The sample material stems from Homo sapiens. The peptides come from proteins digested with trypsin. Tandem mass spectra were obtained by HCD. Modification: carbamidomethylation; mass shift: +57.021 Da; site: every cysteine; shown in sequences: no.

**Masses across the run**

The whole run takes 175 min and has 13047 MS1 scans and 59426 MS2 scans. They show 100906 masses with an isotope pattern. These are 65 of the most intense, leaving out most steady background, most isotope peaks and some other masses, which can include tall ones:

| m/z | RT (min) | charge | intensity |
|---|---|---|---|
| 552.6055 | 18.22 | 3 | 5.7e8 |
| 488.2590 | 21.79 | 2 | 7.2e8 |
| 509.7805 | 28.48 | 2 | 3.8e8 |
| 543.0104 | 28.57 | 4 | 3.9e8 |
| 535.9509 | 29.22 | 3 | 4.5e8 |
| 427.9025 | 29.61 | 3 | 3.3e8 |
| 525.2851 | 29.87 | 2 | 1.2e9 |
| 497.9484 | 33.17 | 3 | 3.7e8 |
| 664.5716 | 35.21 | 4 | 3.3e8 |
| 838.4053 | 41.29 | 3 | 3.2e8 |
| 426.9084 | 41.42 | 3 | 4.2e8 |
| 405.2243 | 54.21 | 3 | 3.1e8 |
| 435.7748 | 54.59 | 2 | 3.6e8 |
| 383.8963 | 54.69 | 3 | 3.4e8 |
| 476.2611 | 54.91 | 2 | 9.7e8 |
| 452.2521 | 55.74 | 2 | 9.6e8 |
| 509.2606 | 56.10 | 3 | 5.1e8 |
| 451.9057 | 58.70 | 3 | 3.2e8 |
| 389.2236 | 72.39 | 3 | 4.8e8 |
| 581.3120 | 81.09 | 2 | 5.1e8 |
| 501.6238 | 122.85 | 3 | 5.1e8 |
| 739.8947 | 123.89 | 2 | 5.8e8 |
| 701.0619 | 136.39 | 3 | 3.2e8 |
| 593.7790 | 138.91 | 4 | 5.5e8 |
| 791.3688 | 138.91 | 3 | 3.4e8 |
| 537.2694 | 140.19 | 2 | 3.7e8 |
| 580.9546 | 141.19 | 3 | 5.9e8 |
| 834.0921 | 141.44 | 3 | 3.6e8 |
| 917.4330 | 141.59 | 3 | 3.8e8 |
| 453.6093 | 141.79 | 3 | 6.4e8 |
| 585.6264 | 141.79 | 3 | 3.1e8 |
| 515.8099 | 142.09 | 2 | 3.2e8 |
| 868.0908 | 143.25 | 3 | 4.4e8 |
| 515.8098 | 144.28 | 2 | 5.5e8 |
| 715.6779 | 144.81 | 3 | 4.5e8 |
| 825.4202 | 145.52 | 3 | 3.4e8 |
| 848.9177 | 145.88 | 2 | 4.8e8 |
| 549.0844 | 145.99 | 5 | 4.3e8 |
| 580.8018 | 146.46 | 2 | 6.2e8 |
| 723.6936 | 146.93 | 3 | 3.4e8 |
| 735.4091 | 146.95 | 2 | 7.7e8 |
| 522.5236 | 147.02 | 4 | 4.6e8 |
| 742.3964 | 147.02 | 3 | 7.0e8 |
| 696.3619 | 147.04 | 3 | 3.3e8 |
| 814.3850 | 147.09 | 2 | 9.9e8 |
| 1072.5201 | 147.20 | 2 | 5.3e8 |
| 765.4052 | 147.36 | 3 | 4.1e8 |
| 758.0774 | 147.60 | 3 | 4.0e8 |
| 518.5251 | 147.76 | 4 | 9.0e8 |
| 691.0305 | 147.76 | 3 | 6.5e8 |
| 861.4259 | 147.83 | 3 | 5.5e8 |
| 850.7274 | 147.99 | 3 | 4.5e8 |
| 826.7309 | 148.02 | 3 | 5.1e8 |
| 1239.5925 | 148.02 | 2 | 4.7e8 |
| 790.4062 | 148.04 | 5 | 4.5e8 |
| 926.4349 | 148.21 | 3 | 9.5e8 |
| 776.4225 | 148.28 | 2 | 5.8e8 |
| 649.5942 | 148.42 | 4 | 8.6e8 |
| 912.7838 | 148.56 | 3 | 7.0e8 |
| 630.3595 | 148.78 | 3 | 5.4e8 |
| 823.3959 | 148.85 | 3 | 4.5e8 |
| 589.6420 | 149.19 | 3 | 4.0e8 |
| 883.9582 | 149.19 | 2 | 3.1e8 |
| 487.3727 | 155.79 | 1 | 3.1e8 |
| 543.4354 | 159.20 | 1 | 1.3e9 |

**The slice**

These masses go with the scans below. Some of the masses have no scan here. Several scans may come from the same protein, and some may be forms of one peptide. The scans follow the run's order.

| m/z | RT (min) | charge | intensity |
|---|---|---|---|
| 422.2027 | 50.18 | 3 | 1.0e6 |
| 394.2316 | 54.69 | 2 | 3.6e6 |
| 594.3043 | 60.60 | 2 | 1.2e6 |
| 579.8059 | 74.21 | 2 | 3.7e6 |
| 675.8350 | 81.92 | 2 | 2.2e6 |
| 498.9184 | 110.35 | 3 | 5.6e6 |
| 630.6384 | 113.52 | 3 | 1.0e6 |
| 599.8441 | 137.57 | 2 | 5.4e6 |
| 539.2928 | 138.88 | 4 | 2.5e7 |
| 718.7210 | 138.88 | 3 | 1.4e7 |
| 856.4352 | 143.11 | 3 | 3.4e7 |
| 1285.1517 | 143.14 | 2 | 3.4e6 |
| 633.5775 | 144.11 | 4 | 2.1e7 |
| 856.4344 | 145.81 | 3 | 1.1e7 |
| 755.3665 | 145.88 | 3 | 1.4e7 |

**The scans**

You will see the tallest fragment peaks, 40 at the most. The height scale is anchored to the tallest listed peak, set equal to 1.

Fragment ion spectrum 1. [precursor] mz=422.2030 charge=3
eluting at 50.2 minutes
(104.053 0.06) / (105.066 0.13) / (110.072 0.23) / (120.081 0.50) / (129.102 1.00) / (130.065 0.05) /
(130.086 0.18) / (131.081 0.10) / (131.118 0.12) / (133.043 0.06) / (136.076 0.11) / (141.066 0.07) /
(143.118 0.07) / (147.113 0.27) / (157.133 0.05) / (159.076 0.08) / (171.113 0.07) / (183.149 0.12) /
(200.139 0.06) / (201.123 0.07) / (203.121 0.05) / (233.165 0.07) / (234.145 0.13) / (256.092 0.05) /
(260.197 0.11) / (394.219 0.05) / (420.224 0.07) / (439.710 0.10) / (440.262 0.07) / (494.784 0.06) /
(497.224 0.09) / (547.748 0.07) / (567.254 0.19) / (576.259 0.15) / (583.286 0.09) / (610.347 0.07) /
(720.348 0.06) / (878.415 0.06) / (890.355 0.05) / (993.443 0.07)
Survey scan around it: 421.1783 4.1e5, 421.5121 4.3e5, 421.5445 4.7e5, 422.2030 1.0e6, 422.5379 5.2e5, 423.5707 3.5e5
Candidate: LGTDGTHYWSK
Confidence: confident, 99%
From: Dihydropyrimidinase-related protein 1 (CRMP1, Q14194)
Assignments: 110.072 is immonium H | 129.102 is y_1-H2O+ | 130.086 is y_1-NH3+ | 136.076 is immonium Y | 143.118 is a_2+ | 147.113 is y_1+ | 171.113 is b_2+ | 234.145 is y_2+ | 420.224 is y_3+ | 439.710 is y_7++ | 497.224 is y_8++ | 547.748 is y_9++ | 567.254 is y_10-H2O++ | 576.259 is y_10++ | 583.286 is y_4+ | 720.348 is y_5+ | 878.415 is y_7+ | 993.443 is y_8+

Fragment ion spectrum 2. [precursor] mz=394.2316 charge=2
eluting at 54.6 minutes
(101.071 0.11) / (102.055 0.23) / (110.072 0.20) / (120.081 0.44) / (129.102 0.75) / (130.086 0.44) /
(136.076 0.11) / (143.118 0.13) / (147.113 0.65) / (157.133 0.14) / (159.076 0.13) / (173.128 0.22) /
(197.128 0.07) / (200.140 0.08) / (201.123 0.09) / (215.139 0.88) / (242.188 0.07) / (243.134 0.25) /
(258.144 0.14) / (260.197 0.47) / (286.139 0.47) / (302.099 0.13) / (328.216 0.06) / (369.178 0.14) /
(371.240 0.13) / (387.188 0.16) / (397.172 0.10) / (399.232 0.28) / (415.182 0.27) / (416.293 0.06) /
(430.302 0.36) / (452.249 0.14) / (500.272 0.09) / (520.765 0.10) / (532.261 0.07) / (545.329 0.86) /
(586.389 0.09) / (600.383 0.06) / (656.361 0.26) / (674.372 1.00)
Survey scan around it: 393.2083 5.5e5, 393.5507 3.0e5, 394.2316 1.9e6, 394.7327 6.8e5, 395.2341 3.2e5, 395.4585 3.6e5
Candidate: LEDGLIK
Confidence: confident, 99%
From: Dihydropyrimidinase-related protein 1 (CRMP1, Q14194)
Assignments: 102.055 is immonium E | 129.102 is y_1-H2O+ | 130.086 is y_1-NH3+ | 147.113 is y_1+ | 215.139 is a_2+ | 242.188 is y_2-H2O+ | 243.134 is b_2+ | 260.197 is y_2+ | 286.139 is internal-DGL | 302.099 is internal-EDG | 387.188 is a_4+ | 397.172 is b_4-H2O+ | 415.182 is b_4+ | 430.302 is y_4+ | 545.329 is y_5+ | 656.361 is y_6-H2O+ | 674.372 is y_6+

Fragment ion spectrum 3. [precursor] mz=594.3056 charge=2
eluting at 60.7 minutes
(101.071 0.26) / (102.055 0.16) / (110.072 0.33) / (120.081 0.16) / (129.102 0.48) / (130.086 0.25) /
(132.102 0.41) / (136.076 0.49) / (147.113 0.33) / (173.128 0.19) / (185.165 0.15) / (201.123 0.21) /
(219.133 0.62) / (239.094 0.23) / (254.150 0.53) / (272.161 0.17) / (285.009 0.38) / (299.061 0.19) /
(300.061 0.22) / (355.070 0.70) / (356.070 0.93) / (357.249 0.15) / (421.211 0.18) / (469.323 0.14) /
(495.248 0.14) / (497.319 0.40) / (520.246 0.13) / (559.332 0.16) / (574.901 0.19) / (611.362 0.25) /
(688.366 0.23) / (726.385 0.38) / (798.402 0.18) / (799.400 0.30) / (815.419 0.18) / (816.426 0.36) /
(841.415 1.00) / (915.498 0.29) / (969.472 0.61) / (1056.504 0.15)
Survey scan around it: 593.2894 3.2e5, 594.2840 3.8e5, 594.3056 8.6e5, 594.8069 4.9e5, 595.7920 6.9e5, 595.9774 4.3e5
Candidate: GGRIINDDQSL
Confidence: confident, 99%
From: Dihydropyrimidinase-related protein 1 (CRMP1, Q14194)
Assignments: 101.071 is immonium Q | 132.102 is y_1+ | 201.123 is y_2-H2O+ | 219.133 is y_2+ | 421.211 is b_8++ | 469.323 is a_5+ | 497.319 is b_5+ | 520.246 is b_10-NH3++ | 611.362 is b_6+ | 726.385 is b_7+ | 841.415 is b_8+ | 969.472 is b_9+ | 1056.504 is b_10+

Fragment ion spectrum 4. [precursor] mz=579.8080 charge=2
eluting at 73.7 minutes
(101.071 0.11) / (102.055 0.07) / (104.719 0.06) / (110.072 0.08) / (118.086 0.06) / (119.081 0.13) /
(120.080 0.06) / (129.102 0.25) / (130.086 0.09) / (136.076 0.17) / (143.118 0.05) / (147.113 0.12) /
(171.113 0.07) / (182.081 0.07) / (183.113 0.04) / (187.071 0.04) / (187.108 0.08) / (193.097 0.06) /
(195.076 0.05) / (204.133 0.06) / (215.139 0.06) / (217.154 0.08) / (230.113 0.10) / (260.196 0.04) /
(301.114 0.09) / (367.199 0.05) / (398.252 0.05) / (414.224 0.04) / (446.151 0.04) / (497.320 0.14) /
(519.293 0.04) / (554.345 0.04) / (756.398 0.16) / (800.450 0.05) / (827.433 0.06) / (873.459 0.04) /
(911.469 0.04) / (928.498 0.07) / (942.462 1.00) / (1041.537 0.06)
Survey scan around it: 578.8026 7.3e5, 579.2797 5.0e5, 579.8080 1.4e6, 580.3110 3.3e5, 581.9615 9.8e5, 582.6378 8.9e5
Candidate: GRIAVGSDADVV
Confidence: confident, 99%
From: Dihydropyrimidinase-related protein 1 (CRMP1, Q14194)
Assignments: 118.086 is y_1+ | 143.118 is internal-AV-CO | 171.113 is internal-AV | 187.071 is internal-DA | 217.154 is y_2+ | 398.252 is b_4+ | 414.224 is b_9++ | 497.320 is b_5+ | 554.345 is b_6+ | 756.398 is b_8+ | 827.433 is b_9+ | 942.462 is b_10+ | 1041.537 is b_11+

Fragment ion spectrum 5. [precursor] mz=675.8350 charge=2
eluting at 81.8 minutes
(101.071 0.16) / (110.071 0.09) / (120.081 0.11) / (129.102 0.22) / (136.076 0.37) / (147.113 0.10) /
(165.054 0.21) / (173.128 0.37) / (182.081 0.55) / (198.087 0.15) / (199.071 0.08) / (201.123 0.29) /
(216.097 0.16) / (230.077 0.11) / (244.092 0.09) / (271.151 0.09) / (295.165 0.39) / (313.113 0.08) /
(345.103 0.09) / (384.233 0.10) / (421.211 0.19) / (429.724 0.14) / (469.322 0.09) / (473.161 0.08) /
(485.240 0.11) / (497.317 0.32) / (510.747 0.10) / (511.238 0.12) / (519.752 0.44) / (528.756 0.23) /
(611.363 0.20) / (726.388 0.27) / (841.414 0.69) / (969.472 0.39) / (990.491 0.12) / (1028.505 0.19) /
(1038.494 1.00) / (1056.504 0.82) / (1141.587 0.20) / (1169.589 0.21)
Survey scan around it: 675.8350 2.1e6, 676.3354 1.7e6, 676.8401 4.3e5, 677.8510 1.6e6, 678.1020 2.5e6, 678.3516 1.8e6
Compared with scan 3, this peptide measures about 163.06 Da heavier. Recurring here: scan 3's b_5+, b_6+, b_7+, b_8+, b_8++, b_9+ and b_10+. Shifted by that mass: that scan's y_1+ to 295.165 (y_2+ here).
Candidate: GGRIINDDQSLY
Confidence: confident, 99%
From: Dihydropyrimidinase-related protein 1 (CRMP1, Q14194)
Assignments: 101.071 is immonium Q | 136.076 is immonium Y | 173.128 is internal-SL-CO | 182.081 is y_1+ | 198.087 is internal-QS-H2O | 201.123 is internal-SL | 216.097 is internal-QS | 230.077 is internal-ND | 244.092 is internal-DQ | 271.151 is b_3+ | 295.165 is y_2+ | 345.103 is internal-NDD | 384.233 is b_4+ | 421.211 is b_8++ | 469.322 is a_5+ | 473.161 is internal-NDDQ | 485.240 is b_9++ | 497.317 is b_5+ | 519.752 is b_10-H2O++ | 528.756 is b_10++ | 611.363 is b_6+ | 726.388 is b_7+ | 841.414 is b_8+ | 969.472 is b_9+ | 1028.505 is a_10+ | 1038.494 is b_10-H2O+ | 1056.504 is b_10+ | 1141.587 is a_11+ | 1169.589 is b_11+

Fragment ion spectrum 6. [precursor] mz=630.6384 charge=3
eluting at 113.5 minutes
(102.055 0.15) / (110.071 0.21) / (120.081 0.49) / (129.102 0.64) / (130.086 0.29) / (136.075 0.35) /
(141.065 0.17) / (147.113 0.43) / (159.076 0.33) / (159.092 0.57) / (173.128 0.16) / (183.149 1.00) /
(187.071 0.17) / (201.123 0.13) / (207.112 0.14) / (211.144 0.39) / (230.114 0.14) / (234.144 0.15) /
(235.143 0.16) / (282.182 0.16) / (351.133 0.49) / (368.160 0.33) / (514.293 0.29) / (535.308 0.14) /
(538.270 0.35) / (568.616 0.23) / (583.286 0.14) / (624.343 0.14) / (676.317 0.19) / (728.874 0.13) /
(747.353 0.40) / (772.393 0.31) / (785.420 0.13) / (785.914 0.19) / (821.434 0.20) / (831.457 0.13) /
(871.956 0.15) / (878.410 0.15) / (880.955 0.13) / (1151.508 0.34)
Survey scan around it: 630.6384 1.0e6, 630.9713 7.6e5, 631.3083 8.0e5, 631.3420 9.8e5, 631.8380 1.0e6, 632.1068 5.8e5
Against scan 1, the neutral mass is about 625.31 Da heavier. Recurring here: scan 1's y_1+, y_2+, y_4+ and y_7+.
Candidate: GEPIAASLGTDGTHYWSK
Confidence: probable, 90%
From: Dihydropyrimidinase-related protein 1 (CRMP1, Q14194)
Assignments: 102.055 is immonium E | 110.071 is immonium H | 129.102 is y_1-H2O+ | 130.086 is y_1-NH3+ | 136.075 is immonium Y | 147.113 is y_1+ | 159.076 is a_2+ | 159.092 is immonium W | 187.071 is b_2+ | 230.114 is internal-AAS | 234.144 is y_2+ | 282.182 is internal-PIA | 568.616 is y_16+++ | 583.286 is y_4+ | 676.317 is y_12++ | 747.353 is y_14++ | 878.410 is y_7+ | 1151.508 is y_10+

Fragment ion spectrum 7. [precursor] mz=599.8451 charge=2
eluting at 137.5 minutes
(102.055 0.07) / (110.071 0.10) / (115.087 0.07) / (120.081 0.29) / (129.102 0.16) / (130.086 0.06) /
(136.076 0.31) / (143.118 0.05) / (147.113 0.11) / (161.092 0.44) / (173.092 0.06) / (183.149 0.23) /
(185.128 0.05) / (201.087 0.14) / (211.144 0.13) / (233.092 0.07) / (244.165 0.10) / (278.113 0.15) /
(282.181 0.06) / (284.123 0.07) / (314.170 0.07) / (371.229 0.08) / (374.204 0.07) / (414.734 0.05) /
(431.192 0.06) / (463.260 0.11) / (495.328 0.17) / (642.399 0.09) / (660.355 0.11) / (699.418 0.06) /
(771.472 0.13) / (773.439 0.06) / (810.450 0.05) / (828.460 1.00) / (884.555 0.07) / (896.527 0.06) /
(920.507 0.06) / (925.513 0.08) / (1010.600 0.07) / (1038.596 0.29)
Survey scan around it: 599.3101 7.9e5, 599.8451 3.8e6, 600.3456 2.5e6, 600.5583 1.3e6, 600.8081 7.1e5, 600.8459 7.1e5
Candidate: KGPLVFGEPIAA
Confidence: confident, 99%
From: Dihydropyrimidinase-related protein 1 (CRMP1, Q14194)
Assignments: 102.055 is immonium E | 120.081 is immonium F | 161.092 is y_2+ | 183.149 is internal-PL-CO | 185.128 is internal-IA | 211.144 is internal-PL | 282.181 is internal-PIA | 284.123 is internal-GEP | 371.229 is y_4+ | 414.734 is b_8++ | 431.192 is internal-FGEP | 463.260 is b_9++ | 495.328 is b_5+ | 642.399 is b_6+ | 699.418 is b_7+ | 810.450 is b_8-H2O+ | 828.460 is b_8+ | 925.513 is b_9+ | 1010.600 is a_10+ | 1038.596 is b_10+

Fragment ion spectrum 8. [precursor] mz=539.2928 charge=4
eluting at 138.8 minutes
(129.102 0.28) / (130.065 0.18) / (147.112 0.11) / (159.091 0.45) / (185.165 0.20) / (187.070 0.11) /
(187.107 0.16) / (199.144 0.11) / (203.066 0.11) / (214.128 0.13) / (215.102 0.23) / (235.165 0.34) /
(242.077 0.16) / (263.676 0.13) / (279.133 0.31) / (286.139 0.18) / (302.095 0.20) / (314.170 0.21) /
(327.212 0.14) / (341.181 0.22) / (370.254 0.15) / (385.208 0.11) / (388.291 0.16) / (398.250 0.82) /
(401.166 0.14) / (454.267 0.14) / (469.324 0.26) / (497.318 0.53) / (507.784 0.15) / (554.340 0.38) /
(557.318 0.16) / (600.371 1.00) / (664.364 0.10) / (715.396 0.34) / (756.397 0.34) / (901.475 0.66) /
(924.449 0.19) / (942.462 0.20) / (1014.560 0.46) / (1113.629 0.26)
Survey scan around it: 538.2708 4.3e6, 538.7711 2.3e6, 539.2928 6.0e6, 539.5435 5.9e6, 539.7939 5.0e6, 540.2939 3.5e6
Against scan 4, this peptide measures about 995.54 Da heavier. Recurring here: scan 4's b_4+, b_5+, b_6+, b_8+ and b_10+. Moved by the same mass: scan 4's y_1+ to 1113.629 (y_9+ here).
Candidate: GRIAVGSDADVVIWDPDKLK
Confidence: confident, 99%
From: Dihydropyrimidinase-related protein 1 (CRMP1, Q14194)
Assignments: 129.102 is y_1-H2O+ | 147.112 is y_1+ | 159.091 is immonium W | 187.070 is internal-DA | 187.107 is internal-DV-CO | 199.144 is internal-VV | 203.066 is internal-SD | 214.128 is b_2+ | 215.102 is internal-DV | 286.139 is internal-ADV | 302.095 is internal-DAD | 314.170 is internal-DVV | 327.212 is b_3+ | 341.181 is internal-PDK | 370.254 is a_4+ | 385.208 is internal-ADVV | 388.291 is y_3+ | 398.250 is b_4+ | 401.166 is internal-DADV | 454.267 is internal-PDKL | 469.324 is a_5+ | 497.318 is b_5+ | 507.784 is y_8++ | 554.340 is b_6+ | 557.318 is y_9++ | 600.371 is y_5+ | 664.364 is y_11++ | 715.396 is y_6+ | 756.397 is b_8+ | 901.475 is y_7+ | 924.449 is b_10-H2O+ | 942.462 is b_10+ | 1014.560 is y_8+ | 1113.629 is y_9+

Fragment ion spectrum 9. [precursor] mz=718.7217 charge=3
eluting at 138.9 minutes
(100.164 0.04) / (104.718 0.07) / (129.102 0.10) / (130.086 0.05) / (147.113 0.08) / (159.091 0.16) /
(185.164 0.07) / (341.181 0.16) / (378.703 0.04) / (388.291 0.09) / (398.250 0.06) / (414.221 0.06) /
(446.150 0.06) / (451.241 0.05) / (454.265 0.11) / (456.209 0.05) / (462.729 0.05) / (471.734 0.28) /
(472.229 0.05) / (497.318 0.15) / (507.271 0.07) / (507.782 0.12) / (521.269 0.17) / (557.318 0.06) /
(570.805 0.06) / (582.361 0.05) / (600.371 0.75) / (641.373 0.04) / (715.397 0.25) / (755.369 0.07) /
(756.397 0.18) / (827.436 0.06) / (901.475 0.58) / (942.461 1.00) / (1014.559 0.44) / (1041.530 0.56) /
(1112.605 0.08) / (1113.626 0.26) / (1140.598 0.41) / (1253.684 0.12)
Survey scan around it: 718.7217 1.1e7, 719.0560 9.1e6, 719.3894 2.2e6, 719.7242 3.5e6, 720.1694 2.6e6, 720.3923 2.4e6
The same neutral mass as scan 8, at another charge and at about the same time. Shared peaks include that scan's y_3+, y_5+, y_6+, y_7+, y_8+, y_8++, y_9+ and y_9++.
Candidate: GRIAVGSDADVVIWDPDKLK
Confidence: confident, 99%
From: Dihydropyrimidinase-related protein 1 (CRMP1, Q14194)
Assignments: 129.102 is y_1-H2O+ | 130.086 is y_1-NH3+ | 147.113 is y_1+ | 159.091 is immonium W | 341.181 is internal-PDK | 378.703 is b_8++ | 388.291 is y_3+ | 398.250 is b_4+ | 414.221 is b_9++ | 451.241 is y_7++ | 454.265 is internal-PDKL | 456.209 is internal-DPDK | 462.729 is b_10-H2O++ | 471.734 is b_10++ | 497.318 is b_5+ | 507.782 is y_8++ | 521.269 is b_11++ | 557.318 is y_9++ | 570.805 is b_12++ | 582.361 is y_5-H2O+ | 600.371 is y_5+ | 641.373 is b_7+ | 715.397 is y_6+ | 756.397 is b_8+ | 827.436 is b_9+ | 901.475 is y_7+ | 942.461 is b_10+ | 1014.559 is y_8+ | 1041.530 is b_11+ | 1112.605 is a_12+ | 1113.626 is y_9+ | 1140.598 is b_12+ | 1253.684 is b_13+

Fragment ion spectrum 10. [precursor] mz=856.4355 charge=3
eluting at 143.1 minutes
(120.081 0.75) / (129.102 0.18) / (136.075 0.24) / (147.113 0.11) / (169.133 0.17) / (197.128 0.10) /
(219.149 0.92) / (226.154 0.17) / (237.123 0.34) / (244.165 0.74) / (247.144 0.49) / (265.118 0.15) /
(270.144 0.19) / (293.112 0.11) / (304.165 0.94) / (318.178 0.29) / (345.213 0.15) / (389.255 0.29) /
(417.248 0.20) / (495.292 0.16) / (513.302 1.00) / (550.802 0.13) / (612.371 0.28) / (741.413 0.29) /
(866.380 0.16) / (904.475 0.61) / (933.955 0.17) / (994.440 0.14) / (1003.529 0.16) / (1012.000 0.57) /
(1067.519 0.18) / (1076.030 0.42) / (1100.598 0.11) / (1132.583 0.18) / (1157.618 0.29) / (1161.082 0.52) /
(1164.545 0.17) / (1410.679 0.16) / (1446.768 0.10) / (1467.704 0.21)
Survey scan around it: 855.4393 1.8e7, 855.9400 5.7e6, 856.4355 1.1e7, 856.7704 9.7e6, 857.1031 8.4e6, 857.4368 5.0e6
Candidate: VFGLQGVSRGMYDGPVYEVPATPK
Confidence: confident, 99%
From: Dihydropyrimidinase-related protein 1 (CRMP1, Q14194)
Assignments: 120.081 is immonium F | 129.102 is y_1-H2O+ | 136.075 is immonium Y | 147.113 is y_1+ | 169.133 is internal-PV-CO | 197.128 is internal-PV | 219.149 is a_2+ | 226.154 is y_2-H2O+ | 244.165 is y_2+ | 247.144 is b_2+ | 265.118 is internal-YE-CO | 270.144 is internal-PAT | 293.112 is internal-YE | 304.165 is b_3+ | 345.213 is y_3+ | 389.255 is a_4+ | 417.248 is b_4+ | 495.292 is y_5-H2O+ | 513.302 is y_5+ | 550.802 is y_10++ | 612.371 is y_6+ | 741.413 is y_7+ | 904.475 is y_8+ | 933.955 is y_17++ | 1012.000 is y_19++ | 1067.519 is b_20-H2O++ | 1076.030 is y_20++ | 1100.598 is y_10+ | 1132.583 is b_11+ | 1157.618 is y_11+ | 1161.082 is y_22++ | 1410.679 is b_13+ | 1467.704 is b_14+

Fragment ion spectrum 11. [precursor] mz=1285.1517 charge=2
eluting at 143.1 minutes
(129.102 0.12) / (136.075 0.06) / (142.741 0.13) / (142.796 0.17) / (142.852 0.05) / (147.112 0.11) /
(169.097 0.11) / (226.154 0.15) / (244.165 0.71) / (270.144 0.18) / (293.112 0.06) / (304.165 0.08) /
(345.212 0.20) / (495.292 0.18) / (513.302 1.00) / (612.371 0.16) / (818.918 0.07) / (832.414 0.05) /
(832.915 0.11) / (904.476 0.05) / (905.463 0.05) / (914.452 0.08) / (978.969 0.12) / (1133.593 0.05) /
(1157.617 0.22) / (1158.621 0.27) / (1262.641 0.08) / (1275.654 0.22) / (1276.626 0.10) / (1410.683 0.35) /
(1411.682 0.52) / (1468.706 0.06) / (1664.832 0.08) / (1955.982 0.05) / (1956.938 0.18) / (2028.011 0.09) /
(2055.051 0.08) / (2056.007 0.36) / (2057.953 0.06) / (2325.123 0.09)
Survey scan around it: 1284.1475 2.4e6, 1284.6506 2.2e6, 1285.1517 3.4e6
Candidate: VFGLQ(deam)GVSRGMYDGPVYEVPATPK selected as M+1
Confidence: probable, 90%
From: Dihydropyrimidinase-related protein 1 (CRMP1, Q14194)
Assignments: 129.102 is y_1-H2O+ | 136.075 is immonium Y | 147.112 is y_1+ | 169.097 is internal-PA | 226.154 is y_2-H2O+ | 244.165 is y_2+ | 270.144 is internal-PAT | 293.112 is internal-YE | 304.165 is b_3+ | 345.212 is y_3+ | 495.292 is y_5-H2O+ | 513.302 is y_5+ | 612.371 is y_6+ | 832.915 is b_16++ | 904.476 is y_8+ | 914.452 is b_17++ | 978.969 is b_18++ | 1133.593 is b_11+ | 1157.617 is y_11+ | 1158.621 is y_11+ M+1 | 1275.654 is prec-H2O++ | 1411.682 is b_13+ | 1468.706 is b_14+ | 1664.832 is b_16+ | 1956.938 is b_18+ | 2056.007 is b_19+ | 2325.123 is b_22+

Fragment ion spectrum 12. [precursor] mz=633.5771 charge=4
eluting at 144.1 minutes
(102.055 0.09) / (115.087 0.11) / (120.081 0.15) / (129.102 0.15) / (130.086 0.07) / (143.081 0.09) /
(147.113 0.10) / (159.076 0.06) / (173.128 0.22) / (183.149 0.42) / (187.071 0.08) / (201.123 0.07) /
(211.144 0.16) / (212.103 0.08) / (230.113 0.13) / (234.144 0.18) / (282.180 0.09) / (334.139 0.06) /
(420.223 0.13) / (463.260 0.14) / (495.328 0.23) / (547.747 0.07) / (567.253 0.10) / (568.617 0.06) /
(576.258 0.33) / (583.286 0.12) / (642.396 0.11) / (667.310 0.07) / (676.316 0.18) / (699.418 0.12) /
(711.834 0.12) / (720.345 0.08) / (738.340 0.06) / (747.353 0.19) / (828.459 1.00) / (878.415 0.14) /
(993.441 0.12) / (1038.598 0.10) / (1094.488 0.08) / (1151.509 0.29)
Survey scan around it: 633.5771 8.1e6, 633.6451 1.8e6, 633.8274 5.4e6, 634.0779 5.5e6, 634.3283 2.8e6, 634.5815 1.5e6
Compared with scan 6, this peptide measures about 641.39 Da heavier. Recurring here: scan 6's y_1+, y_2+, y_4+, y_7+, y_10+, y_12++, y_14++ and y_16+++. Shifted by that mass: scan 6's b_2+ to 828.459 (b_8+ here).
Candidate: KGPLVFGEPIAASLGTDGTHYWSK
Confidence: confident, 99%
From: Dihydropyrimidinase-related protein 1 (CRMP1, Q14194)
Assignments: 102.055 is immonium E | 115.087 is internal-AA-CO | 120.081 is immonium F | 129.102 is y_1-H2O+ | 130.086 is y_1-NH3+ | 143.081 is internal-AA | 147.113 is y_1+ | 159.076 is internal-AS | 173.128 is internal-SL-CO | 183.149 is internal-PL-CO | 187.071 is internal-GE | 201.123 is internal-SL | 211.144 is internal-PL | 212.103 is internal-AAS-H2O | 230.113 is internal-AAS | 234.144 is y_2+ | 282.180 is internal-PIA | 334.139 is internal-FGE | 420.223 is y_3+ | 463.260 is b_9++ | 495.328 is b_5+ | 547.747 is y_9++ | 567.253 is y_10-H2O++ | 568.617 is y_16+++ | 576.258 is y_10++ | 583.286 is y_4+ | 642.396 is b_6+ | 667.310 is y_12-H2O++ | 676.316 is y_12++ | 699.418 is b_7+ | 711.834 is y_13++ | 720.345 is y_5+ | 747.353 is y_14++ | 828.459 is b_8+ | 878.415 is y_7+ | 993.441 is y_8+ | 1038.598 is b_10+ | 1094.488 is y_9+ | 1151.509 is y_10+

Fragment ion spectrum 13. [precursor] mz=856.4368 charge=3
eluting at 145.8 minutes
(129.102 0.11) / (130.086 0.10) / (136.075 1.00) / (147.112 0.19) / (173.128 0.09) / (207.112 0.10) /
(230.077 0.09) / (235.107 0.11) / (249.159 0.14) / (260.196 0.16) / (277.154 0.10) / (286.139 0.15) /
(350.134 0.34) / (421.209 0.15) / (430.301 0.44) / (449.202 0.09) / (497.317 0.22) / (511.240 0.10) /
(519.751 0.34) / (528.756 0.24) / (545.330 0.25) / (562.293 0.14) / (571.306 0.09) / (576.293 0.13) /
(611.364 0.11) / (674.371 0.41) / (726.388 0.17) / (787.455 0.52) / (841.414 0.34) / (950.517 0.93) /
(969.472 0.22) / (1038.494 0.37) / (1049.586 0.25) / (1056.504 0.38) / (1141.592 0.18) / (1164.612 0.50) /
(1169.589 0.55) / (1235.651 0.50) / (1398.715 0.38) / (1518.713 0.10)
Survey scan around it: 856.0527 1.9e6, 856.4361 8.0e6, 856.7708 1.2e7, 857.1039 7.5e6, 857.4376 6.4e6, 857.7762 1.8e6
Relative to scan 5, the neutral mass is about 1216.63 Da heavier. Shared peaks include that scan's b_6+, b_7+, b_8+, b_8++, b_9+, b_10+, b_10++ and b_11+. Moved by the same mass: that scan's y_1+ to 1398.715 (y_12+ here).
Candidate: GGRIINDDQSLYADVYLEDGLIK
Confidence: confident, 99%
From: Dihydropyrimidinase-related protein 1 (CRMP1, Q14194)
Assignments: 129.102 is y_1-H2O+ | 130.086 is y_1-NH3+ | 136.075 is immonium Y | 147.112 is y_1+ | 207.112 is internal-YA-CO | 230.077 is internal-ND | 235.107 is internal-YA | 249.159 is internal-LY-CO | 260.196 is y_2+ | 277.154 is internal-LY | 286.139 is internal-ADV | 350.134 is internal-YAD | 421.209 is b_8++ | 430.301 is y_4+ | 449.202 is internal-YADV | 497.317 is b_5+ | 519.751 is b_10-H2O++ | 528.756 is b_10++ | 545.330 is y_5+ | 576.293 is b_11-H2O++ | 611.364 is b_6+ | 674.371 is y_6+ | 726.388 is b_7+ | 787.455 is y_7+ | 841.414 is b_8+ | 950.517 is y_8+ | 969.472 is b_9+ | 1038.494 is b_10-H2O+ | 1049.586 is y_9+ | 1056.504 is b_10+ | 1141.592 is a_11+ | 1164.612 is y_10+ | 1169.589 is b_11+ | 1235.651 is y_11+ | 1398.715 is y_12+ | 1518.713 is b_14+

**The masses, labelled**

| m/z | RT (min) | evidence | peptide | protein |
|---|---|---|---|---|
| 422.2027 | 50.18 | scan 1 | LGTDGTHYWSK | CRMP1 |
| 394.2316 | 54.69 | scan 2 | LEDGLIK | CRMP1 |
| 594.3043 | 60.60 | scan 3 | GGRIINDDQSL | CRMP1 |
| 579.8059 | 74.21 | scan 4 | GRIAVGSDADVV | CRMP1 |
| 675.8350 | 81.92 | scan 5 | GGRIINDDQSLY | CRMP1 |
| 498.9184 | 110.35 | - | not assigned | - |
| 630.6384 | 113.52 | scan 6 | GEPIAASLGTDGTHYWSK | CRMP1 |
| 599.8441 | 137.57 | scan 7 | KGPLVFGEPIAA | CRMP1 |
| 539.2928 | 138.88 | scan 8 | GRIAVGSDADVVIWDPDKLK | CRMP1 |
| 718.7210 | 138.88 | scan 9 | GRIAVGSDADVVIWDPDKLK | CRMP1 |
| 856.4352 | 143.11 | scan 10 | VFGLQGVSRGMYDGPVYEVPATPK | CRMP1 |
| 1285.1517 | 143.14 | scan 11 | VFGLQ(deam)GVSRGMYDGPVYEVPATPK selected as M+1 | CRMP1 |
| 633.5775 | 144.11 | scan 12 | KGPLVFGEPIAASLGTDGTHYWSK | CRMP1 |
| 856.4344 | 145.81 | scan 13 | GGRIINDDQSLYADVYLEDGLIK | CRMP1 |
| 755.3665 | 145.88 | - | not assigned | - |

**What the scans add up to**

- Scans 1, 2, 3, 4, 5, 6, 7, 8, 9, 10, 11, 12 and 13: 11 peptides of Dihydropyrimidinase-related protein 1 (CRMP1, Q14194). These scans cover residues 21-43, 270-293, 399-418 and 488-511 of its 572 residues.